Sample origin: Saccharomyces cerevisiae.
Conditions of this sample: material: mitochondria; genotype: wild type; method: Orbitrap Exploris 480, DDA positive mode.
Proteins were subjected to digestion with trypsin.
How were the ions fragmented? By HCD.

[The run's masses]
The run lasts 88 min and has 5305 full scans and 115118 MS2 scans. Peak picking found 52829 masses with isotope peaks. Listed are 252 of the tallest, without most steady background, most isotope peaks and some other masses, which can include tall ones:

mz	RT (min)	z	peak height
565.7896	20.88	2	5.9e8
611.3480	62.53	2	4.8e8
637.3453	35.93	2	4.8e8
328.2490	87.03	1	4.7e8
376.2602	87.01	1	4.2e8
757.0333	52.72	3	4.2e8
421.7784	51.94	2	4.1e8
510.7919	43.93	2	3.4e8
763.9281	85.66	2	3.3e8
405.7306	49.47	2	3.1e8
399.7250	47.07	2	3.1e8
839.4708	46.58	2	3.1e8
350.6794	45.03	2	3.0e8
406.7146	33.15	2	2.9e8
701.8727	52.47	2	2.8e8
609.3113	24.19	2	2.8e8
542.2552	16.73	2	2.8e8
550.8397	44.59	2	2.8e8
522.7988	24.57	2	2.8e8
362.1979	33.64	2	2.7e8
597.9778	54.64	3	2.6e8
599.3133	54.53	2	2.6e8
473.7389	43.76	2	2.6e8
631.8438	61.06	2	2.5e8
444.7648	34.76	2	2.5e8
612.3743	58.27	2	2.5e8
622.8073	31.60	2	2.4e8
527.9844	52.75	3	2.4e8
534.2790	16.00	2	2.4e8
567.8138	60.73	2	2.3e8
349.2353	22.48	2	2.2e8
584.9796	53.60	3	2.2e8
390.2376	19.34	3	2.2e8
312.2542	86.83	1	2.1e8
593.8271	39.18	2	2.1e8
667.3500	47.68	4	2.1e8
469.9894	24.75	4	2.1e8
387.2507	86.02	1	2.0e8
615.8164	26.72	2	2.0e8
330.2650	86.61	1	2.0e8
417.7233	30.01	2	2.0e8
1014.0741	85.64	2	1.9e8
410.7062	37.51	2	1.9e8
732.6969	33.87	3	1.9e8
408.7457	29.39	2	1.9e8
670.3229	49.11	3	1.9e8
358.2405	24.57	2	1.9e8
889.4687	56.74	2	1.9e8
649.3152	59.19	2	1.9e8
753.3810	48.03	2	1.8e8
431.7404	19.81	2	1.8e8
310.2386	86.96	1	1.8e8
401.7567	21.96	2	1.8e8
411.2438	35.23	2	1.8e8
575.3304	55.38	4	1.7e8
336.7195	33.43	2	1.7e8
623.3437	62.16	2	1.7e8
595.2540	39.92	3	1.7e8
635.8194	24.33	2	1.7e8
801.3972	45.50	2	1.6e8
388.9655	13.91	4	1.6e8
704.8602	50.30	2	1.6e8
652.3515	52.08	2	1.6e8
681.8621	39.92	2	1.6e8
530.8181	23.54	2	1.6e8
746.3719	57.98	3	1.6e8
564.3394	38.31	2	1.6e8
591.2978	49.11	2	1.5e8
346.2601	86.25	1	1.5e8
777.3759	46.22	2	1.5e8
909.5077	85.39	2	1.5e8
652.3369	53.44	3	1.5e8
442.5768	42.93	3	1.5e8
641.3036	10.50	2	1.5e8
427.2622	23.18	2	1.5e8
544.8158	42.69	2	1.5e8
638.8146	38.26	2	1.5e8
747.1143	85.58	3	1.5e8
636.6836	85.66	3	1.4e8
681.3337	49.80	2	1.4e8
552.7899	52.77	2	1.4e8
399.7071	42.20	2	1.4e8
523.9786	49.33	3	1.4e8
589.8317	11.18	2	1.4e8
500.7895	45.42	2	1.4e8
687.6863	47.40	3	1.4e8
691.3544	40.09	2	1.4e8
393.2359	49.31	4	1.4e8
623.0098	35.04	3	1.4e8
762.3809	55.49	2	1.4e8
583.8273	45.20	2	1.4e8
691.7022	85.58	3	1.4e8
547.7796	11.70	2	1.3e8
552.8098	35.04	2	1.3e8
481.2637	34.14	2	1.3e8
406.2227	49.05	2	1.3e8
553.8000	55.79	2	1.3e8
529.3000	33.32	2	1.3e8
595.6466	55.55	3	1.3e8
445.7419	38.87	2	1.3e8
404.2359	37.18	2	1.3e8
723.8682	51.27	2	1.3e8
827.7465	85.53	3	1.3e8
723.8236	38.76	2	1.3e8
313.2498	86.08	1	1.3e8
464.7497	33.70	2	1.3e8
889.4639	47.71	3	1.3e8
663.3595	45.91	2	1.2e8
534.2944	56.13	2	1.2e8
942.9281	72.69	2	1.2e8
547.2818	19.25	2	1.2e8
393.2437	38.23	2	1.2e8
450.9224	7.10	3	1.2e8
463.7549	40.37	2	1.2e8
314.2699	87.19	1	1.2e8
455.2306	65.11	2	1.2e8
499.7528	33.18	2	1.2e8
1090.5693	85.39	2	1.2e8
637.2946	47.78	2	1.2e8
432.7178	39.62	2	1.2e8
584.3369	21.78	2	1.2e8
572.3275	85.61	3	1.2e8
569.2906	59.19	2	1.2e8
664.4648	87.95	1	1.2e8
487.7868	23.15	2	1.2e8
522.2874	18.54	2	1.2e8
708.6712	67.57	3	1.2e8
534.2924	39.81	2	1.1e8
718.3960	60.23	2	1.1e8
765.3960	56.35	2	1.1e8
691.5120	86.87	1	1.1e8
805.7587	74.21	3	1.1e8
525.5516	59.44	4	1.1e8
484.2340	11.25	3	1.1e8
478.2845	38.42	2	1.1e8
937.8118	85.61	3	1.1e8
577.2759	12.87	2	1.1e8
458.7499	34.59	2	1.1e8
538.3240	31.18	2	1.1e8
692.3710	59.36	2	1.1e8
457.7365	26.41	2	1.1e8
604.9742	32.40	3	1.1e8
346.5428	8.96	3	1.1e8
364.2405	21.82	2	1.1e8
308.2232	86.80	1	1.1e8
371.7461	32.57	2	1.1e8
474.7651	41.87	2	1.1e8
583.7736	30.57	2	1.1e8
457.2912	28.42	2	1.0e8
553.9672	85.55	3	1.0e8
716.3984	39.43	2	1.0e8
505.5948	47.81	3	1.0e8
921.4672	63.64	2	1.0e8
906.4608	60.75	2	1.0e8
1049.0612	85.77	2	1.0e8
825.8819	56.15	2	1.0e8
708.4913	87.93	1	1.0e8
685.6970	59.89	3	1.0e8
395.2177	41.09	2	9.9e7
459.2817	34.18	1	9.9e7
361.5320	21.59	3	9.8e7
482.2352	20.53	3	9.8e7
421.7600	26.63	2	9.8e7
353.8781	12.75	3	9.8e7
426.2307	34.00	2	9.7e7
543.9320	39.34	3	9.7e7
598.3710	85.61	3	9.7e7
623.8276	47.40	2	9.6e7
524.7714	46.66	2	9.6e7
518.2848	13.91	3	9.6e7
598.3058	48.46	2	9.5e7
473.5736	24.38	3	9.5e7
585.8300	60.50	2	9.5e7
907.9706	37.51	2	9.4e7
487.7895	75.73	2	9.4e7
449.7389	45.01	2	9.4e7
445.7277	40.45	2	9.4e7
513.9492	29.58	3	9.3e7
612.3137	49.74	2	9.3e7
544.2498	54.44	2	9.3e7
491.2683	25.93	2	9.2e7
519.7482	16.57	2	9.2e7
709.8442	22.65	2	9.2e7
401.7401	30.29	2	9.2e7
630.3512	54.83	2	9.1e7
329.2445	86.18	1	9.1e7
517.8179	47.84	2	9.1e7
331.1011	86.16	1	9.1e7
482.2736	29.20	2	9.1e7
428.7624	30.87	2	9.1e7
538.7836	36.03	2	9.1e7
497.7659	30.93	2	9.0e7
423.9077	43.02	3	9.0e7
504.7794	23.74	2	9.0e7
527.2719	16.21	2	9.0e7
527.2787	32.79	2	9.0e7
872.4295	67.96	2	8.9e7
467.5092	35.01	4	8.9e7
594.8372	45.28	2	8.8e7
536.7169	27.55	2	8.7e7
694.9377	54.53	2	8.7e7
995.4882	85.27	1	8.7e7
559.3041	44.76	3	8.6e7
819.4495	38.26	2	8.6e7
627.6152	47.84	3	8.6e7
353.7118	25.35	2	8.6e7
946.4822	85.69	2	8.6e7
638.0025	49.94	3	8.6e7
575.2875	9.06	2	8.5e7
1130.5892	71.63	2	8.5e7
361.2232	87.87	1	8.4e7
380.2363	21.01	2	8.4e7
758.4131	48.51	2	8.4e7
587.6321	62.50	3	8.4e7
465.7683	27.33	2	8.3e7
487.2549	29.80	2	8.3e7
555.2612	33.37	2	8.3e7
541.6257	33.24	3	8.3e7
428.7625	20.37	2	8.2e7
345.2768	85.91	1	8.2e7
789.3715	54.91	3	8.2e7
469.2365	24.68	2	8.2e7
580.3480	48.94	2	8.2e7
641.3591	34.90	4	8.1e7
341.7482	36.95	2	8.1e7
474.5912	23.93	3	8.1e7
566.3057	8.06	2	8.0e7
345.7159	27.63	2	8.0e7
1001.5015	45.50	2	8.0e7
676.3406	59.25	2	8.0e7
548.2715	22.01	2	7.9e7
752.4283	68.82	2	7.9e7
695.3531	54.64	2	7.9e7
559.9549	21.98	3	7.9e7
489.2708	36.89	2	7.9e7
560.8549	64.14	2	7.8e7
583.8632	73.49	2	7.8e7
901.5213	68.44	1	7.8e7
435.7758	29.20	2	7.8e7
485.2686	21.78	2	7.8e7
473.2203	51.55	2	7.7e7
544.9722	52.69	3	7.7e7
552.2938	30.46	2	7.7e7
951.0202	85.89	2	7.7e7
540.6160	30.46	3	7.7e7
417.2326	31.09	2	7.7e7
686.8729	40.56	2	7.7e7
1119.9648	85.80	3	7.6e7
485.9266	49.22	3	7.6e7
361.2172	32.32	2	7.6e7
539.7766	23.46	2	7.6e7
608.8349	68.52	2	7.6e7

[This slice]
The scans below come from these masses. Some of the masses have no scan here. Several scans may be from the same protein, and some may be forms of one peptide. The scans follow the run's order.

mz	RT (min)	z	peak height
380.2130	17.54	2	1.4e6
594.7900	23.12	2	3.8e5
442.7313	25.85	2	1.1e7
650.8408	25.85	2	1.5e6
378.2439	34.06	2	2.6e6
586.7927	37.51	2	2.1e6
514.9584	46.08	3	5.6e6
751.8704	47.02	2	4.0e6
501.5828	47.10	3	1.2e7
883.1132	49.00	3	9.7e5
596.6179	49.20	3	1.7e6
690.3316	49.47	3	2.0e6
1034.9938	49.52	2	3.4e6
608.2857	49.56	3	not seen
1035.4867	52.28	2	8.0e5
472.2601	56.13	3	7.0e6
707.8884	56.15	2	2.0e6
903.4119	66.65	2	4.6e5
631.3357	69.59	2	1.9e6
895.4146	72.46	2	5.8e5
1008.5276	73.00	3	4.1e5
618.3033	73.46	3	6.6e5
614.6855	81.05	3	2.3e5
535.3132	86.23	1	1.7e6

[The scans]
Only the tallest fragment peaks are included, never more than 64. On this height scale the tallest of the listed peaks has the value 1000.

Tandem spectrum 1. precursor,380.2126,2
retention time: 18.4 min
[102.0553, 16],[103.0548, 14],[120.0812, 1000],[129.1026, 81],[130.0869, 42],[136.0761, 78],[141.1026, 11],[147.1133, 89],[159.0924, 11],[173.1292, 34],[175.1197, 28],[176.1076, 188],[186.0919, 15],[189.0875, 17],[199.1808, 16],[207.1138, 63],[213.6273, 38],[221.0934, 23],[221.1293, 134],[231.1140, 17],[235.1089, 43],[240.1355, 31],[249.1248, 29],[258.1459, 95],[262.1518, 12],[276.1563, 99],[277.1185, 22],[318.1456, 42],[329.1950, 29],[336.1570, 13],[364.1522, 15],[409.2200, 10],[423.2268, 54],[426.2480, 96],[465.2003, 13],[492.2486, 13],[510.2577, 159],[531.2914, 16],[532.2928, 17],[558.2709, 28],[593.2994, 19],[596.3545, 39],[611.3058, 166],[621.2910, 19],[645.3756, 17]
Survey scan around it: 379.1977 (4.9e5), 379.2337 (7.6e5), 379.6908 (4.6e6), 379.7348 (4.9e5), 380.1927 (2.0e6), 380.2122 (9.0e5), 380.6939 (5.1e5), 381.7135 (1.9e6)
Fragment annotation:
y4 426.2480
immonium Y 136.0761
y6 596.3545
y4++ 213.6273
y3 329.1950
y1 175.1197
b2 221.0934
y4-NH3 409.2200
Candidate peptides:
1) YGLPPGR (high)

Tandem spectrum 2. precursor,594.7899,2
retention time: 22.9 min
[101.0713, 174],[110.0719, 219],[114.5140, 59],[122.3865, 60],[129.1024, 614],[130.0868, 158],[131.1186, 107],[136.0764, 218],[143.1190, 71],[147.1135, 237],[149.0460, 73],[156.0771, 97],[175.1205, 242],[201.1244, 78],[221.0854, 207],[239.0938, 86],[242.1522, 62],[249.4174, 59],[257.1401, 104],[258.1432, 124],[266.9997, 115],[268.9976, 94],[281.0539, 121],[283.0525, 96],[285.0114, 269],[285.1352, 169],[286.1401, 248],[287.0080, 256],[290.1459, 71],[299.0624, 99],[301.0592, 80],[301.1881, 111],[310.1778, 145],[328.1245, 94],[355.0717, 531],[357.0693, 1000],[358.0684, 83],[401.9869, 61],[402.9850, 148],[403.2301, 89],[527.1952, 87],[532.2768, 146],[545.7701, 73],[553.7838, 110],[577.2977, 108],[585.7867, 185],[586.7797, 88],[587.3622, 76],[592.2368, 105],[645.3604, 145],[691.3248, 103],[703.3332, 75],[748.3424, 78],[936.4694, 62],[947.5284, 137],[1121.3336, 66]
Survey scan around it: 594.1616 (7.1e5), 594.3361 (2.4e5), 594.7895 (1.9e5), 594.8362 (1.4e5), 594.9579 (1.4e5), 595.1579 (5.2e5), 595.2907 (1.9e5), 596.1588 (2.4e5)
Fragment annotation:
y1 175.1205
p-H2O++ 585.7867
a1 101.0713
y4 532.2768
y5 645.3604
y3 403.2301
b5-NH3 527.1952
y2 290.1459
Candidate peptides:
1) QGPNM[Oxidation]LEIDR (high)

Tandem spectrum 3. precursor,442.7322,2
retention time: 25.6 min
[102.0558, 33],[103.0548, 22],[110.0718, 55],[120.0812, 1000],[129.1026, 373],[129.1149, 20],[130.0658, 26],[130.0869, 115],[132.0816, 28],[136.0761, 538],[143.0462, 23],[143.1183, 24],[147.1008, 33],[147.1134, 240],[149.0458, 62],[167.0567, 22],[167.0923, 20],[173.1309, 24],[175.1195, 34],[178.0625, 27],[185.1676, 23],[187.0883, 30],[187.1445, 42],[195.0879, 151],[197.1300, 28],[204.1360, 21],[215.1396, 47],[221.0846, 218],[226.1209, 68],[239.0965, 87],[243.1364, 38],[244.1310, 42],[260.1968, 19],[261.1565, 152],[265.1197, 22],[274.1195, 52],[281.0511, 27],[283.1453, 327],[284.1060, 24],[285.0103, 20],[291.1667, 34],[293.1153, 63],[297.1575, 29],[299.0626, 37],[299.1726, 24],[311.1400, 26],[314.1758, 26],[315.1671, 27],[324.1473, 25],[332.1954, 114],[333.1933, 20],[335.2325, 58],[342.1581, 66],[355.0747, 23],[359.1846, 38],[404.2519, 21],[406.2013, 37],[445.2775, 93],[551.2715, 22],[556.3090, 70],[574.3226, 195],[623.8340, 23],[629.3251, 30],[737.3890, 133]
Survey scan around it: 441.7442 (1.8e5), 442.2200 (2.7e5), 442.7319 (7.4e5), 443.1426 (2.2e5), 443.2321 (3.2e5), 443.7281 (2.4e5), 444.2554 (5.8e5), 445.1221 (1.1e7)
Fragment annotation:
immonium F 120.0812
immonium Y 136.0761
y1-H2O 129.1026
a2 283.1453
y1 147.1134
y5 574.3226
y2 261.1565
y6 737.3890
y1-NH3 130.0869
y3 332.1954
y4 445.2775
y5-H2O 556.3090
YE internal 293.1153
EL-CO internal 215.1396
y2-NH3 244.1310
EL internal 243.1364
YEL internal 406.2013
immonium E 102.0558
y3-NH3 315.1671
b2 311.1400
LAN internal 299.1726
YE-CO internal 265.1197
Candidate peptides:
1) FYELANK (very high)

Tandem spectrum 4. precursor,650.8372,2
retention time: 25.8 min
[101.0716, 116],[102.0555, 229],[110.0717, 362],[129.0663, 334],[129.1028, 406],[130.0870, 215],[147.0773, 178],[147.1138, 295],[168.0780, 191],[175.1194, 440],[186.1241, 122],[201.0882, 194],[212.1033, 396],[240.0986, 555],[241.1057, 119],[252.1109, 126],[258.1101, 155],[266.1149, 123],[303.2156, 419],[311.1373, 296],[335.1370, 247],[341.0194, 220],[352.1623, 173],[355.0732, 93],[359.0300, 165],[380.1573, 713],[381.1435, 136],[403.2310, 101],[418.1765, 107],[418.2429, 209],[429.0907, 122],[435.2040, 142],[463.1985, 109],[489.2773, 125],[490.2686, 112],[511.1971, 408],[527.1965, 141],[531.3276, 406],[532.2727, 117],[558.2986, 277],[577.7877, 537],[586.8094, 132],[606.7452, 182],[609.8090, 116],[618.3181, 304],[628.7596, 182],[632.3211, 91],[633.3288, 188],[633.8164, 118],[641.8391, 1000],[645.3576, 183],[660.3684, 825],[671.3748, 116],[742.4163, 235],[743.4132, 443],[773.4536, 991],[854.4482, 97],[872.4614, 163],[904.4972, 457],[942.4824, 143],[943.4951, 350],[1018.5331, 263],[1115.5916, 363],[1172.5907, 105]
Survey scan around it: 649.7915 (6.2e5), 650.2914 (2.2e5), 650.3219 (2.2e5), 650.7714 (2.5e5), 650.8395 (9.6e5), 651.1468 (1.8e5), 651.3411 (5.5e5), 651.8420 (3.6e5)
Fragment annotation:
p-H2O++ 641.8391
y6 773.4536
y5 660.3684
b4-NH3 380.1573
b10++ 577.7877
y7 904.4972
y2 303.2156
b5-NH3 511.1971
y1-H2O 129.1028
y4 531.3276
PN internal 212.1033
y9 1115.5916
y1 147.1138
y9++ 558.2986
y8 1018.5331
immonium E 102.0555
y1-NH3 130.0870
y3 418.2429
b2-H2O 168.0780
y10++ 586.8094
b3-NH3 266.1149
a1 101.0716
Candidate peptides:
1) QGPNMLEIDRK (high)

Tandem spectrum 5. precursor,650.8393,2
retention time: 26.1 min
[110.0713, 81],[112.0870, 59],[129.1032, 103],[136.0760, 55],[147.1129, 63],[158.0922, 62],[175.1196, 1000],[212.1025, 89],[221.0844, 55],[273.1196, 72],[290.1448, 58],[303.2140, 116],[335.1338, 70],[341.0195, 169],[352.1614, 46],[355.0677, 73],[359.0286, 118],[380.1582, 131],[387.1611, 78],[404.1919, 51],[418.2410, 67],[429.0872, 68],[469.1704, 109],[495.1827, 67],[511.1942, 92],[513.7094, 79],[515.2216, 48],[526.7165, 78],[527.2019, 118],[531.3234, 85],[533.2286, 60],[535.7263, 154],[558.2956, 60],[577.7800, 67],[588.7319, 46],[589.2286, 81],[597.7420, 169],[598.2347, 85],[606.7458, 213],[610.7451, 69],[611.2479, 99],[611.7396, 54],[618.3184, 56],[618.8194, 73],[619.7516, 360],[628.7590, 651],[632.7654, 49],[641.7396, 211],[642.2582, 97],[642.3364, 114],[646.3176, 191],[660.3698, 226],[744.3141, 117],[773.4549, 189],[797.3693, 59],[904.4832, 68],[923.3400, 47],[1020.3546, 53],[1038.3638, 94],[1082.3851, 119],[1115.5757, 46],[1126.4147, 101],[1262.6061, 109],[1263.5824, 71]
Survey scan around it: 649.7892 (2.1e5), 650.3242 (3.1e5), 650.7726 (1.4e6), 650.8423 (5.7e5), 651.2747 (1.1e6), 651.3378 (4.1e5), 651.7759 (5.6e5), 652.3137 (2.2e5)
The same precursor as scan 4 and at about the same time. Recurring here: that scan's y2, y3, y4, y5, y6, y7, y9 and y9++.
Fragment annotation:
y5 660.3698
y6 773.4549
b4-NH3 380.1582
y2 303.2140
p-NH3++ 642.3364
y1-H2O 129.1032
b5-NH3 511.1942
y4 531.3234
y7 904.4832
b10++ 577.7800
y3 418.2410
y1 147.1129
a2 158.0922
y9++ 558.2956
immonium R-NH3 112.0870
y9 1115.5757
Candidate peptides:
1) QGPNMLEIDRK (very high)

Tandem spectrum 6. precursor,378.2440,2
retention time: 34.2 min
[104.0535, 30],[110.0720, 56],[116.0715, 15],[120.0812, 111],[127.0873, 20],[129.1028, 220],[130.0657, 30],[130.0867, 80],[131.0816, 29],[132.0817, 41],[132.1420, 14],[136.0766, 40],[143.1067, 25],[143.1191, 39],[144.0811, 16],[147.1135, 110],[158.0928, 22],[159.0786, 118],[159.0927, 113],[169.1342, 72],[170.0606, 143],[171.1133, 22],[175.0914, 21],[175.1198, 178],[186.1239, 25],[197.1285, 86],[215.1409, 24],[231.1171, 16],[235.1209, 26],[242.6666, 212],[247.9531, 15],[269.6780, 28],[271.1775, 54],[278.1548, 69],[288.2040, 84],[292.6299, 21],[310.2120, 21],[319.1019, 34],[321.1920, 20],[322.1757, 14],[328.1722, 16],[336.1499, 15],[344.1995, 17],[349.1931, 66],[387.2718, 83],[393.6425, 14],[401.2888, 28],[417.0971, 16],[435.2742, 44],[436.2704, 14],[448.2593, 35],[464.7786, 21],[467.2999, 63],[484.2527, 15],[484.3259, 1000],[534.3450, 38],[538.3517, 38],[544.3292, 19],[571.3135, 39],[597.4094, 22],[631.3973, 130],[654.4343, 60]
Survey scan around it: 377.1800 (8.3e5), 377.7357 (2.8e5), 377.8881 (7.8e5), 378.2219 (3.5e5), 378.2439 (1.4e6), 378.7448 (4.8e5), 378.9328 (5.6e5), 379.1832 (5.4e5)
Fragment annotation:
y4 484.3259
y4++ 242.6666
y1 175.1198
b2 159.0786
PV internal 197.1285
y2 288.2040
y3 387.2718
PV-CO internal 169.1342
y4-NH3 467.2999
y6 654.4343
y2-NH3 271.1775
GI-CO internal 143.1191
a2 131.0816
y1-NH3 158.0928
y5 597.4094
GI internal 171.1133
IPV internal 310.2120
Candidate peptides:
1) TGIPVLR (very high)

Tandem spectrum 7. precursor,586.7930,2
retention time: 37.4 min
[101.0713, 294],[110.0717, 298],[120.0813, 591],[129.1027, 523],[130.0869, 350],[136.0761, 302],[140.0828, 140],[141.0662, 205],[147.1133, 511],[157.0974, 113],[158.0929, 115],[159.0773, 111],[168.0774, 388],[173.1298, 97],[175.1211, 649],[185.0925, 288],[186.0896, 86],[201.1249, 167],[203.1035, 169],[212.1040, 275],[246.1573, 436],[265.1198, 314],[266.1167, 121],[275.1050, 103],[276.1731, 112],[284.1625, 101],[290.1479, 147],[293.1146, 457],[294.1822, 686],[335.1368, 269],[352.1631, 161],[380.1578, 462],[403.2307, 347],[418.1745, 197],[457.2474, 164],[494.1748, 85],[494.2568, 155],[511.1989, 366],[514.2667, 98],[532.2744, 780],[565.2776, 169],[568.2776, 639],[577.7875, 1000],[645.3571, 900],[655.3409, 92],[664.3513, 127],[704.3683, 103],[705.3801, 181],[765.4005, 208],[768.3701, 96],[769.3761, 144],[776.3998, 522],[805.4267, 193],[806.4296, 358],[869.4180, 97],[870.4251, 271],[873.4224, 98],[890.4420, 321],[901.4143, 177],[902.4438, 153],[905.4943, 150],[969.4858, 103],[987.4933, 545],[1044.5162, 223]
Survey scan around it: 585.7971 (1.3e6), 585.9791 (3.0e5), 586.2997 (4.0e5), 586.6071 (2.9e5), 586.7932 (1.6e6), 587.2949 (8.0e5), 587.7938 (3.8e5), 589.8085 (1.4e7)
Against scan 2, the neutral mass is about 15.99 Da lighter. Shared peaks include scan 2's y1, y2, y3, y4 and y5.
Fragment annotation:
p-H2O++ 577.7875
y5 645.3571
y4 532.2744
y1 175.1211
y8 987.4933
y6 776.3998
b4-NH3 380.1578
b2-H2O 168.0774
b5-NH3 511.1989
y3 403.2307
y7 890.4420
a1 101.0713
PN internal 212.1040
y9 1044.5162
y8++ 494.2568
y2 290.1479
b3-NH3 266.1167
a2 158.0929
y8-H2O 969.4858
y4-H2O 514.2667
y7-NH3 873.4224
b2 186.0896
Candidate peptides:
1) QGPNMLEIDR (very high)

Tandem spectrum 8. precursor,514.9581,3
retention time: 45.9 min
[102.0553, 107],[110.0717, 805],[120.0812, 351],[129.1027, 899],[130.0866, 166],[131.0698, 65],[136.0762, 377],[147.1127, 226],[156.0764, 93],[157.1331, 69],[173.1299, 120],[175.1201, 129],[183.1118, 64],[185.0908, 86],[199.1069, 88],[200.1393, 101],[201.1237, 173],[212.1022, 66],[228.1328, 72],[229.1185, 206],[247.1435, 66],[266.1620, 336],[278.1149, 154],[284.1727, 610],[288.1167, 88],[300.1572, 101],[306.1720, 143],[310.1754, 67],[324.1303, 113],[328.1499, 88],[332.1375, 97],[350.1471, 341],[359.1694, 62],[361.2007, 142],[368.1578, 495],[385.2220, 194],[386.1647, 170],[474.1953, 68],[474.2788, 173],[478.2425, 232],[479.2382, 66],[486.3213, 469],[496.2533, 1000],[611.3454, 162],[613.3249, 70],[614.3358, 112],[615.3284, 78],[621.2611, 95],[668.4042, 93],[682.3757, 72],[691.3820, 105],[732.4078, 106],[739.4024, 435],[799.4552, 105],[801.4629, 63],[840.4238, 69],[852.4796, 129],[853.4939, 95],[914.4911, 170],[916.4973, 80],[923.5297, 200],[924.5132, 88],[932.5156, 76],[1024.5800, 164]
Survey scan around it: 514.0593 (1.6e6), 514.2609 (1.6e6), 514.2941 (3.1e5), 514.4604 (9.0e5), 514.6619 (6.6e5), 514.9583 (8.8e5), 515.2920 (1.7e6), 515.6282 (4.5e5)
Fragment annotation:
immonium H 110.0717
y6 739.4024
immonium Y 136.0762
y8 923.5297
y3 474.2788
b9-H2O 914.4911
y9 1024.5800
y4 611.3454
y4++ 306.1720
y2 361.2007
y1 175.1201
y7 852.4796
b6 691.3820
b9 932.5156
y5 682.3757
Candidate peptides:
1) KYNLTAIGAHIWR (very high)

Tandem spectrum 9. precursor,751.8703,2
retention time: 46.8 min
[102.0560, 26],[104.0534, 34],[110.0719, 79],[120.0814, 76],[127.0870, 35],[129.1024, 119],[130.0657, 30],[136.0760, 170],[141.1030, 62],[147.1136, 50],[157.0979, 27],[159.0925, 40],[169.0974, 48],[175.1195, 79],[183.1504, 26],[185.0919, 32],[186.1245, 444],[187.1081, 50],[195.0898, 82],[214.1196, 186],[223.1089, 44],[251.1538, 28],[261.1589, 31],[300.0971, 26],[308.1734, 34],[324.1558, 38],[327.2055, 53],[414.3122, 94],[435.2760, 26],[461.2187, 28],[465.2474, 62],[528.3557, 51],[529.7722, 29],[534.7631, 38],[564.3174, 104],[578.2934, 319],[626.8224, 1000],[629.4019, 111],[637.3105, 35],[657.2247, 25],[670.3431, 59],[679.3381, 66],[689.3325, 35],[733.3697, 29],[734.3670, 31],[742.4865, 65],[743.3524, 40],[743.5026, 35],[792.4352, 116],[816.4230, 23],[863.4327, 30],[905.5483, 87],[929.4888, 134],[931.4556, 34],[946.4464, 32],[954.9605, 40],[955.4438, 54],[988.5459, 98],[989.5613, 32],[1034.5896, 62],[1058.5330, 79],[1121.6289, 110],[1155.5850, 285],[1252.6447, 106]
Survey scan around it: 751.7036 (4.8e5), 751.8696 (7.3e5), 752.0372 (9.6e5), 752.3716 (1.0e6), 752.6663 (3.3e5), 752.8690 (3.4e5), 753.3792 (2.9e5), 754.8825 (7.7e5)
Fragment annotation:
y10++ 626.8224
y9++ 578.2934
y9 1155.5850
immonium Y 136.0760
y7 929.4888
y6 792.4352
y10 1252.6447
y4 564.3174
y8 1058.5330
immonium H 110.0719
y1 175.1195
immonium F 120.0814
y5 679.3381
y7++ 465.2474
y11++ 670.3431
a2 223.1089
p-NH3++ 743.3524
PPE internal 324.1558
PPEHID internal 689.3325
SP internal 185.0919
IF internal 261.1589
y8++ 529.7722
HI internal 251.1538
b8-H2O++ 461.2187
SP-CO internal 157.0979
immonium E 102.0560
y3 435.2760
Candidate peptides:
1) YSPPEHIDEIFR (very high)

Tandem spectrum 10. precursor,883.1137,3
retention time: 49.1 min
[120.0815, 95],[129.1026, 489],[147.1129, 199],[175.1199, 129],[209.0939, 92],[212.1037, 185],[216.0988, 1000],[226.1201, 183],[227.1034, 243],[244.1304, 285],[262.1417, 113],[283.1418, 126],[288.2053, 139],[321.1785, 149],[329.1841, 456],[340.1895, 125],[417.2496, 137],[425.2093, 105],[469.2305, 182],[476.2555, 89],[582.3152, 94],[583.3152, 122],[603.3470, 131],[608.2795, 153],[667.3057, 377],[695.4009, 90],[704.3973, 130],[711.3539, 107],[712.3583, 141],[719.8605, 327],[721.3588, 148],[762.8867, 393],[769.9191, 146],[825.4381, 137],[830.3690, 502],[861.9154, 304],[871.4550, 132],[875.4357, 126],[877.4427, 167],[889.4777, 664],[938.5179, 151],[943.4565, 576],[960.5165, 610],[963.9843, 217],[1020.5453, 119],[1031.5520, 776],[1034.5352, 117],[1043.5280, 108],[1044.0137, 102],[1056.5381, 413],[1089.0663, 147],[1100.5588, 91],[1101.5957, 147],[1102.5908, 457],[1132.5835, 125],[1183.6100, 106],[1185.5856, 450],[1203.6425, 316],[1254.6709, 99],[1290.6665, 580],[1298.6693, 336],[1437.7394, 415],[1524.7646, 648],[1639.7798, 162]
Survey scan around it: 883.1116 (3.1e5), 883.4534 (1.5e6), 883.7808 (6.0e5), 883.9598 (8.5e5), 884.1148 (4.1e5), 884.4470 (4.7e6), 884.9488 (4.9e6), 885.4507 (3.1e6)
Fragment annotation:
b17++ 943.4565
y1-H2O 129.1026
y17++ 963.9843
y1 147.1129
b2 212.1037
p-NH3+++ 877.4427
b6 608.2795
y3 321.1785
b7 721.3588
y19++ 1089.0663
y14++ 769.9191
b3 283.1418
y20++ 1132.5835
immonium F 120.0815
Candidate peptides:
1) PNATSHIWSDFTTRPSSLSIQSSK (high)

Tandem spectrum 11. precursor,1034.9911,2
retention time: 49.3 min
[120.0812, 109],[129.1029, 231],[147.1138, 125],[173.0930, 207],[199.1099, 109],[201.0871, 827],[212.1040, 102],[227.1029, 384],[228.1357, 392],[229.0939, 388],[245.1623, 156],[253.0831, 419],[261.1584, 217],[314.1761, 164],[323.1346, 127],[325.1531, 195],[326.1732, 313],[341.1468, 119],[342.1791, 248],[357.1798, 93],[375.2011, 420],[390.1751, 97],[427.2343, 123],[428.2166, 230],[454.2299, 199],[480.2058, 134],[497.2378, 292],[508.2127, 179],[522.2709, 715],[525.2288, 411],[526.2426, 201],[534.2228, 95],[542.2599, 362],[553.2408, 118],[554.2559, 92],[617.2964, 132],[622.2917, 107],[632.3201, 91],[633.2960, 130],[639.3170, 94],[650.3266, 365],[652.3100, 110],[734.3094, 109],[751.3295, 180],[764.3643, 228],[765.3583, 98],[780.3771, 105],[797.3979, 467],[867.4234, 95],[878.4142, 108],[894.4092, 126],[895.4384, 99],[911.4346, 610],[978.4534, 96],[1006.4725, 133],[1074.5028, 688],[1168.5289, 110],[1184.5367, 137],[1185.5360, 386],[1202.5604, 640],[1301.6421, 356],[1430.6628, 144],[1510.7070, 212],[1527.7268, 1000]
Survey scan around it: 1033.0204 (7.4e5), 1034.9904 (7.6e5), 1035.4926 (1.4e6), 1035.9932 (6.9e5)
Fragment annotation:
y12 1527.7268
b2 201.0871
y4 522.2709
y8 1074.5028
y9 1202.5604
y7 911.4346
y6 797.3979
y3 375.2011
b5-NH3 525.2288
IN internal 228.1357
NN internal 229.0939
y9-NH3 1185.5360
PE internal 227.1029
y5 650.3266
b5 542.2599
y10 1301.6421
PEV internal 326.1732
INN internal 342.1791
y1-H2O 129.1029
b4 428.2166
y12++ 764.3643
y2 261.1584
y12-NH3 1510.7070
a2 173.0930
PEVQ internal 454.2299
b7-NH3 751.3295
b3 314.1761
y11 1430.6628
PEVQY internal 617.2964
y5-NH3 633.2960
NPE-H2O internal 323.1346
y7-NH3 894.4092
y1 147.1138
NPE internal 341.1468
QYNF internal 553.2408
immonium F 120.0812
PE-CO internal 199.1099
y14++ 878.4142
b6-NH3 622.2917
y6-NH3 780.3771
NP internal 212.1040
b9-NH3 978.4534
b8 867.4234
b6 639.3170
EIN internal 357.1798
Candidate peptides:
1) AEINNPEVQYNFQFNNK (very high)

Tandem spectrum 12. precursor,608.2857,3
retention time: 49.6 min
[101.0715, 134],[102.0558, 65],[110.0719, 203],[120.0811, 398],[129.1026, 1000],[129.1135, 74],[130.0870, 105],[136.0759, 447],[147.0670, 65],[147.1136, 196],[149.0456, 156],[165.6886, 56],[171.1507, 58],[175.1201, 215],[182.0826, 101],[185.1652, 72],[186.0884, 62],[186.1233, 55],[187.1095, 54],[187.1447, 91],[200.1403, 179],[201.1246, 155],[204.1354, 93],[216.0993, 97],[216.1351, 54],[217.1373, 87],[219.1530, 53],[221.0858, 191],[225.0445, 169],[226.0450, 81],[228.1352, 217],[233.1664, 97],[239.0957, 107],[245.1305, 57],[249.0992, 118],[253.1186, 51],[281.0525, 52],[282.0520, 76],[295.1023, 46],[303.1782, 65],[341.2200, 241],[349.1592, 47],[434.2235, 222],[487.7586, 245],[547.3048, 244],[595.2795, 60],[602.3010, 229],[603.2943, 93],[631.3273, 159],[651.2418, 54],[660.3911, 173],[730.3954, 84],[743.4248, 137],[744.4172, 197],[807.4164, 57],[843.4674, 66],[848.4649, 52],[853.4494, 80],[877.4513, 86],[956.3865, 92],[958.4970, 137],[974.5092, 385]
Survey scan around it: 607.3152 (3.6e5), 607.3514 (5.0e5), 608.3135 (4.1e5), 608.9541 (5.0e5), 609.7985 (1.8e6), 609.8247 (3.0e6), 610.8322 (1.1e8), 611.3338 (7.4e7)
Fragment annotation:
immonium Y 136.0759
y4 547.3048
y3 434.2235
y1 175.1201
immonium H 110.0719
y5 660.3911
y6-CH4SO 743.4248
a1 101.0715
b2-NH3 249.0992
immonium R 129.1135
immonium E 102.0558
y2 303.1782
y6 807.4164
Candidate peptides:
1) QHWESYGQM[Oxidation]LLMQR (high)

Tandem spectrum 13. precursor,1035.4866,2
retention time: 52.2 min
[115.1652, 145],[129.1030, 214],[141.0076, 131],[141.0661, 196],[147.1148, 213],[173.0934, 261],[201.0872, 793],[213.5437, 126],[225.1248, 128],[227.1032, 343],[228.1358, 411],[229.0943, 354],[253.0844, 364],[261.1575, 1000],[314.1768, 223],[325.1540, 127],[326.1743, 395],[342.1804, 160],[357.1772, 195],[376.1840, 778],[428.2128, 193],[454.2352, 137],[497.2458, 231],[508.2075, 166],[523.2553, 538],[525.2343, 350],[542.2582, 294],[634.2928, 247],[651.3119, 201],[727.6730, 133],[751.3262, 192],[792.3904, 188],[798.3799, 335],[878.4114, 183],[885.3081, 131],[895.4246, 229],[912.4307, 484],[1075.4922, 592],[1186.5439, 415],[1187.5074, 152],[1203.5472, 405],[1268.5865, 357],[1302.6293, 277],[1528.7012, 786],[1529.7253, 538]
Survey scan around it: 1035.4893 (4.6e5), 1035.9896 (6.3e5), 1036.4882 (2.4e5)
Compared with scan 11, this peptide measures about 0.99 Da heavier. The peaks in common include that scan's b2, b3, b4, b5, y1 and y2. Moved by the same mass: that scan's y3 to 376.1840, y4 to 523.2553, y5 to 651.3119, y6 to 798.3799, y7 to 912.4307.
Fragment annotation:
y2 261.1575
b2 201.0872
y12 1528.7012
y3 376.1840
y8 1075.4922
y4 523.2553
b13-H2O 1529.7253
y7 912.4307
IN internal 228.1358
y9 1203.5472
PEV internal 326.1743
NN internal 229.0943
b5-NH3 525.2343
PE internal 227.1032
y6 798.3799
b5 542.2582
y10 1302.6293
a2 173.0934
y5-NH3 634.2928
b3 314.1768
y1-H2O 129.1030
y1 147.1148
y5 651.3119
EIN internal 357.1772
b4 428.2128
b7-NH3 751.3262
INN internal 342.1804
Candidate peptides:
1) AEINNPEVQYNFQFN[Deamidated]NK (high)

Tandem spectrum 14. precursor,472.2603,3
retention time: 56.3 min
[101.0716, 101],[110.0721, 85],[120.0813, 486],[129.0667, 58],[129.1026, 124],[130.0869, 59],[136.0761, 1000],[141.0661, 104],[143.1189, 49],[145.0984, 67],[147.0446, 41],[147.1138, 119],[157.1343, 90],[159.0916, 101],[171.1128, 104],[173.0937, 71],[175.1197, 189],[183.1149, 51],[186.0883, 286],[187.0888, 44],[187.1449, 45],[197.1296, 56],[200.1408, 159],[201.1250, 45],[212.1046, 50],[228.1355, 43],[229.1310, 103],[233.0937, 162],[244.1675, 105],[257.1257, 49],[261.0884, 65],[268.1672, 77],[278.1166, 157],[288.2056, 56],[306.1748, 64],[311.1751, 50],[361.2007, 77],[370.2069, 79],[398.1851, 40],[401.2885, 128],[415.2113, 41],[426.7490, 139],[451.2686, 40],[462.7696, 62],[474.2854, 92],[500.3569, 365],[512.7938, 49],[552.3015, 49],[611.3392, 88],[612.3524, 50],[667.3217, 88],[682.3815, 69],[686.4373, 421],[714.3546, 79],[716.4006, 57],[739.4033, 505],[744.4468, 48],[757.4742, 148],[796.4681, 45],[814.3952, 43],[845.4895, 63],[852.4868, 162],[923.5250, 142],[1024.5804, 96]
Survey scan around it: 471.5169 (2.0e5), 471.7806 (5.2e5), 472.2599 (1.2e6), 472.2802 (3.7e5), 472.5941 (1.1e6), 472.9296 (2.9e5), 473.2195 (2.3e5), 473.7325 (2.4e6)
Compared with scan 8, the neutral mass is about 128.09 Da lighter. Recurring here: scan 8's y3, y4, y4++, y5, y6, y7, y8 and y9.
Fragment annotation:
immonium Y 136.0761
y6 739.4033
y1 175.1197
y7 852.4868
NL-CO internal 200.1408
b2 278.1166
y8 923.5250
y7++ 426.7490
IG internal 171.1128
y3-NH3++ 229.1310
immonium W 159.0916
GA-CO internal 101.0716
y9 1024.5804
y3 474.2854
y4 611.3392
immonium H 110.0721
y6++ 370.2069
y2 361.2007
TA internal 173.0937
y5 682.3815
TA-CO internal 145.0984
b2-NH3 261.0884
y4++ 306.1748
GA internal 129.0667
y9++ 512.7938
IG-CO internal 143.1189
NL internal 228.1355
Candidate peptides:
1) YNLTAIGAHIWR (very high)

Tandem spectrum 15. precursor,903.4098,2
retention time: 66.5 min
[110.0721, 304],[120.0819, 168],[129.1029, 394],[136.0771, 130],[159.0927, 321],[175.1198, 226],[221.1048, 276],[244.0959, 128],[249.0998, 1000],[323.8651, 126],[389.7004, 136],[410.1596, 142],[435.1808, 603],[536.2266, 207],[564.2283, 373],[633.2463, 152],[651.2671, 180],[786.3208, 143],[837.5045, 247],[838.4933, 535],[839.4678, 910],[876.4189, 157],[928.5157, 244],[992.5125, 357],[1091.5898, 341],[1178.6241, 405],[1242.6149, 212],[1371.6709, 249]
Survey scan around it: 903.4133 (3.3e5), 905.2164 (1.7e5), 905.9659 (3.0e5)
Fragment annotation:
b2 249.0998
b3 435.1808
b4 564.2283
y8 992.5125
immonium W 159.0927
immonium H 110.0721
a2 221.1048
y11 1371.6709
y8-CH4SO 928.5157
y1 175.1198
y10 1242.6149
a4 536.2266
b5 651.2671
b5-H2O 633.2463
immonium Y 136.0771
Candidate peptides:
1) [Gln->pyro-Glu]-QHWESYGQMLLM[Oxidation]QR (low)
2) [Gln->pyro-Glu]-QHWESYGQM[Oxidation]LLMQR (low)

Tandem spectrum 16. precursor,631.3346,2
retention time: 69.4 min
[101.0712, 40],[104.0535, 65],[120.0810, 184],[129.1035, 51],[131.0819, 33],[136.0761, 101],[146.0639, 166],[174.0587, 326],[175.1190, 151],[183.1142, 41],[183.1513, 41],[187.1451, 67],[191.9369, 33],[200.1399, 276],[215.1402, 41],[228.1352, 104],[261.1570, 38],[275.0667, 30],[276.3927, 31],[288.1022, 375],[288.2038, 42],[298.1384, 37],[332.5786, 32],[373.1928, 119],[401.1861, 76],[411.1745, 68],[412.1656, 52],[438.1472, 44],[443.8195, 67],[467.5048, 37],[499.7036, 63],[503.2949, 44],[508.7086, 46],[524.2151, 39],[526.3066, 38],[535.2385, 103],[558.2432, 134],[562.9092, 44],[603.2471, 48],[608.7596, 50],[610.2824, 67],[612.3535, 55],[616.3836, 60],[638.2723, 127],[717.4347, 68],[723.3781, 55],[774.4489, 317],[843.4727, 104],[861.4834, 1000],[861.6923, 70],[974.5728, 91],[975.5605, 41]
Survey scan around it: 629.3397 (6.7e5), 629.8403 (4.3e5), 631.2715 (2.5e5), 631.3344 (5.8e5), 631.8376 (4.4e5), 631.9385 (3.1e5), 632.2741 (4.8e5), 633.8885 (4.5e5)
Fragment annotation:
y8 861.4834
b2 288.1022
b1 174.0587
y7 774.4489
NI-CO internal 200.1399
a1 146.0639
y1 175.1190
a3 373.1928
NI internal 228.1352
y8-H2O 843.4727
y9 974.5728
b3 401.1861
TL-CO internal 187.1451
immonium M 104.0535
y5 616.3836
y4 503.2949
y2 288.2038
TL internal 215.1402
Candidate peptides:
1) [Acetyl]-MNISGTLNTLR (very high)

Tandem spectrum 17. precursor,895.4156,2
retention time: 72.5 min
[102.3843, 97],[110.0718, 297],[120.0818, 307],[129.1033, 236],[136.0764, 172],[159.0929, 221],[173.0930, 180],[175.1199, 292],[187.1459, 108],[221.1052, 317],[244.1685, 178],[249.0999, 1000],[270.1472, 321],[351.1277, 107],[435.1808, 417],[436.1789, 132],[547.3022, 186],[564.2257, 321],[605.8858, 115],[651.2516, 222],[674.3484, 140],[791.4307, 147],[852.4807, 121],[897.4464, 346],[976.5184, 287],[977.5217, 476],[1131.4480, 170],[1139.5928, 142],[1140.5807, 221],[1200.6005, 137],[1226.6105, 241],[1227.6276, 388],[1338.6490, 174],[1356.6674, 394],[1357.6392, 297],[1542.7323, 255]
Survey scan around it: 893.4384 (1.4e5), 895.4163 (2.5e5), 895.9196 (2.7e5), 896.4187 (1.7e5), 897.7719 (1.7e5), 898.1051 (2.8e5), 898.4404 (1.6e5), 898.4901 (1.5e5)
Fragment annotation:
b2 249.0999
b3 435.1808
b4 564.2257
a2 221.1052
immonium H 110.0718
y1 175.1199
y8 976.5184
y10 1226.6105
b5 651.2516
immonium W 159.0929
y4 547.3022
y11-NH3 1338.6490
immonium Y 136.0764
y6 791.4307
y9 1139.5928
b7++ 436.1789
Candidate peptides:
1) [Gln->pyro-Glu]-QHWESYGQMLLMQR (very high)

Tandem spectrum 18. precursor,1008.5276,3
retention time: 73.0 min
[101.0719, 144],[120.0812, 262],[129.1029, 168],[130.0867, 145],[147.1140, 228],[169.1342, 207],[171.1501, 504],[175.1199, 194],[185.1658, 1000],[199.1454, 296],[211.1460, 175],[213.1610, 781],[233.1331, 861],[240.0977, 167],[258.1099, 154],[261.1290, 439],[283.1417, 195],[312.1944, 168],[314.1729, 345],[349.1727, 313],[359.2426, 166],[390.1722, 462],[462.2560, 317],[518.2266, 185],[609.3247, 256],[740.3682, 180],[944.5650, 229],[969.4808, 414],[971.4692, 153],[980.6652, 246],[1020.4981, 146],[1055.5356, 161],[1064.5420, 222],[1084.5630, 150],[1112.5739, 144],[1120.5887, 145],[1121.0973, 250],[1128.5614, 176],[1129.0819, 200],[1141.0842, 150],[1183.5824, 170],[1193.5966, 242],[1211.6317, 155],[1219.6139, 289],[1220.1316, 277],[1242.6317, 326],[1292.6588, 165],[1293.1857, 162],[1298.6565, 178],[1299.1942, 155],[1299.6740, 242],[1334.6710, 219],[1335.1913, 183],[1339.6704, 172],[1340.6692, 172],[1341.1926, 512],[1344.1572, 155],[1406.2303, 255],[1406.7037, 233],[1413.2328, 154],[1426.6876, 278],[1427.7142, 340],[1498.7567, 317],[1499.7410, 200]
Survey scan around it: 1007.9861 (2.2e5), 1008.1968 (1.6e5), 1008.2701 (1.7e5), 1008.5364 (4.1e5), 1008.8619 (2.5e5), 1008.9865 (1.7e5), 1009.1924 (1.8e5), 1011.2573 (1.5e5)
Fragment annotation: none
Candidate peptides: no peptide assigned

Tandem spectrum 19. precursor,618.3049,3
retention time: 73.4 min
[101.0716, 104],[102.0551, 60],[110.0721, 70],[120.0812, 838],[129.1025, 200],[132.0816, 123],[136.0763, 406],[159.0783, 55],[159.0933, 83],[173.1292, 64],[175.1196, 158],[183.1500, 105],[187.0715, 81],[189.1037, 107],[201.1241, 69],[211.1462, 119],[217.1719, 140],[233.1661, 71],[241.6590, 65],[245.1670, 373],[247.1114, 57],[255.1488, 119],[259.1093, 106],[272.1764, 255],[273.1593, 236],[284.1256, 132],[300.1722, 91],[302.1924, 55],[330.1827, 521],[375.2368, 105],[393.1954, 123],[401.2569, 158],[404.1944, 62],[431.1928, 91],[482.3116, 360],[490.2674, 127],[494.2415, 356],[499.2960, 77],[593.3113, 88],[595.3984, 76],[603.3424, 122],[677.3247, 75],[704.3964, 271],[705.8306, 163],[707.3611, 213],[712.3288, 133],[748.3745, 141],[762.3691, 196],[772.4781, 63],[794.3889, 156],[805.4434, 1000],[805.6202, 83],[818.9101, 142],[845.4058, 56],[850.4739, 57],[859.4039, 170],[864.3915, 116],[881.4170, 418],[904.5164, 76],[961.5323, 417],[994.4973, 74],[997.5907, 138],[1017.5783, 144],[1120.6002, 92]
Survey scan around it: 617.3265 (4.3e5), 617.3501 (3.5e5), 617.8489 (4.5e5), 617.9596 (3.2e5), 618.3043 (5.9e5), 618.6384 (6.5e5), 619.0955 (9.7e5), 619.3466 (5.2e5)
Fragment annotation:
immonium F 120.0812
y8 881.4170
y4 494.2415
a2 272.1764
y6 707.3611
b7 859.4039
y1 175.1196
y7 794.3889
b6 712.3288
EPG internal 284.1256
y3 393.1954
y8-NH3 864.3915
b2 300.1722
PGEF internal 431.1928
y5 593.3113
immonium W 159.0933
y9 994.4973
immonium E 102.0551
Candidate peptides:
1) WIEPGEFLSSNVTSMR (very high)

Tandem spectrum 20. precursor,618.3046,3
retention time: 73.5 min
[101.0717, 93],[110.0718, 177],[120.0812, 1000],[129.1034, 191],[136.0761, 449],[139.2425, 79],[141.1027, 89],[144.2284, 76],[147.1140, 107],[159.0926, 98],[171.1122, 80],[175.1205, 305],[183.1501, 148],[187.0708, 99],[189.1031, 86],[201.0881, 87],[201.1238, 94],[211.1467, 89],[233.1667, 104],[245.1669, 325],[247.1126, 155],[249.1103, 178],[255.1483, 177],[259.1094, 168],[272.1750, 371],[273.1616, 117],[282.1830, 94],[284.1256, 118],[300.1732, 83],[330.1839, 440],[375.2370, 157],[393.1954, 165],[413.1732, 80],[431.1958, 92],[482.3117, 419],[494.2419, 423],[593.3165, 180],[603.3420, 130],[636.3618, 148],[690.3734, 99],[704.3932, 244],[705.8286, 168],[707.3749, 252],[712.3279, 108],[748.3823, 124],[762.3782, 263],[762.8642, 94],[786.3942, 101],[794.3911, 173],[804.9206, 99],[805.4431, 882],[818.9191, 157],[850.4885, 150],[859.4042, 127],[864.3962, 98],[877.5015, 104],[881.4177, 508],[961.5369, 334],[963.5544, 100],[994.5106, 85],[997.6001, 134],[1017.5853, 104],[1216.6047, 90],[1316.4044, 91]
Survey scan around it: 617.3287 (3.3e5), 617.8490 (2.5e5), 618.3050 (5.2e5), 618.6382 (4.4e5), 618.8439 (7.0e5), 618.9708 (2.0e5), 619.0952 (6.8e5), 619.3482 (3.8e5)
The same precursor as scan 19 and at about the same time. Recurring here: scan 19's b7, y1, y3, y4, y5, y7, y8 and y9.
Fragment annotation:
immonium F 120.0812
y8 881.4177
y4 494.2419
a2 272.1750
y1 175.1205
y5 593.3165
y7 794.3911
y3 393.1954
b7 859.4042
EPG internal 284.1256
b6 712.3279
immonium W 159.0926
y8-NH3 864.3962
PGEF internal 431.1958
y9 994.5106
b2 300.1732
EPGE internal 413.1732
Candidate peptides:
1) WIEPGEFLSSNVTSMR (very high)

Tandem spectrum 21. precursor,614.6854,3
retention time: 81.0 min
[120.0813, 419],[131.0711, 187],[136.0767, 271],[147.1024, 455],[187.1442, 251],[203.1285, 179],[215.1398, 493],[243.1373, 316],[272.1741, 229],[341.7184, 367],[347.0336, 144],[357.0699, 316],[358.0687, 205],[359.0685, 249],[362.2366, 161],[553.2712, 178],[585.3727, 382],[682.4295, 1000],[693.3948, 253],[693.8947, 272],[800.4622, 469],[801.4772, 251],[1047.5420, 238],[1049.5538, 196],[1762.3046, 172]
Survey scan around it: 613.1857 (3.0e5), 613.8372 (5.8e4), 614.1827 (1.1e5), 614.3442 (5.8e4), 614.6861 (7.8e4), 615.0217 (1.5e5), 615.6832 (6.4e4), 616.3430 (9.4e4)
Fragment annotation:
y6 682.4295
a2 215.1398
y15++ 800.4622
y5 585.3727
y6++ 341.7184
b2 243.1373
y13++ isotope 693.8947
y13++ 693.3948
b10 1047.5420
y2 272.1741
Candidate peptides:
1) LETLAAIPDTLPTLVPR with a sodium ion in place of a proton (+21.982 Da) (unlocalised) (low)

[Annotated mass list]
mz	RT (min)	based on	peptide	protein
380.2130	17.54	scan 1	YGLPPGR	MRPL35
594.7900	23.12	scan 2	QGPNM[Oxidation]LEIDR	MRPL35
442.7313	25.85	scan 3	FYELANK	MRPL35
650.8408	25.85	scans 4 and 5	QGPNMLEIDRK	MRPL35
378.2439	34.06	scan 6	TGIPVLR	GEP4
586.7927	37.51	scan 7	QGPNMLEIDR	MRPL35
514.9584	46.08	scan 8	KYNLTAIGAHIWR	MRPL35
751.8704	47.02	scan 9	YSPPEHIDEIFR	MRPL35
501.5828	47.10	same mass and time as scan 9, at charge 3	YSPPEHIDEIFR	MRPL35
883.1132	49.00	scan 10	PNATSHIWSDFTTRPSSLSIQSSK	MRPL35
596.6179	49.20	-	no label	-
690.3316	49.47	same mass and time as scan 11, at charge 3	AEINNPEVQYNFQFNNK	MRPL35
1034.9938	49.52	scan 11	AEINNPEVQYNFQFNNK	MRPL35
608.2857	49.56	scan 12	QHWESYGQM[Oxidation]LLMQR	MRPL35
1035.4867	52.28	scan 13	AEINNPEVQYNFQFN[Deamidated]NK	MRPL35
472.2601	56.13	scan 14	YNLTAIGAHIWR	MRPL35
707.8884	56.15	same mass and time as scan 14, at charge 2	YNLTAIGAHIWR	MRPL35
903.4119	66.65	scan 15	[Gln->pyro-Glu]-QHWESYGQMLLM[Oxidation]QR (site uncertain)	MRPL35
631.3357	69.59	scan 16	[Acetyl]-MNISGTLNTLR	GEP4
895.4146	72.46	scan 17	[Gln->pyro-Glu]-QHWESYGQMLLMQR	MRPL35
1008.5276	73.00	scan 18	no label	-
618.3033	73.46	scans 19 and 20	WIEPGEFLSSNVTSMR	MRPL35
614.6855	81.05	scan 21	LETLAAIPDTLPTLVPR with a sodium ion in place of a proton (+21.982 Da); the site is not settled (only a guess)	MRPL35, if the peptide is right
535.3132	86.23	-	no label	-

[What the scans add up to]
- Scans 1, 2, 3, 4, 5, 7, 8, 9, 10, 11, 12, 13, 14, 15, 17, 19 and 20: 11 peptides of Large ribosomal subunit protein mL38 (MRPL35, Q06678). These scans cover residues 15-38, 64-75, 88-94, 108-124, 145-158, 191-206, 303-313, 328-340 and 354-360 of its 367 residues. Scan 21 may belong here too.
- Scans 6 and 16: 2 peptides of Phosphatidylglycerophosphatase GEP4, mitochondrial (GEP4, P38812). These scans cover residues 1-11 and 103-109 of its 185 residues.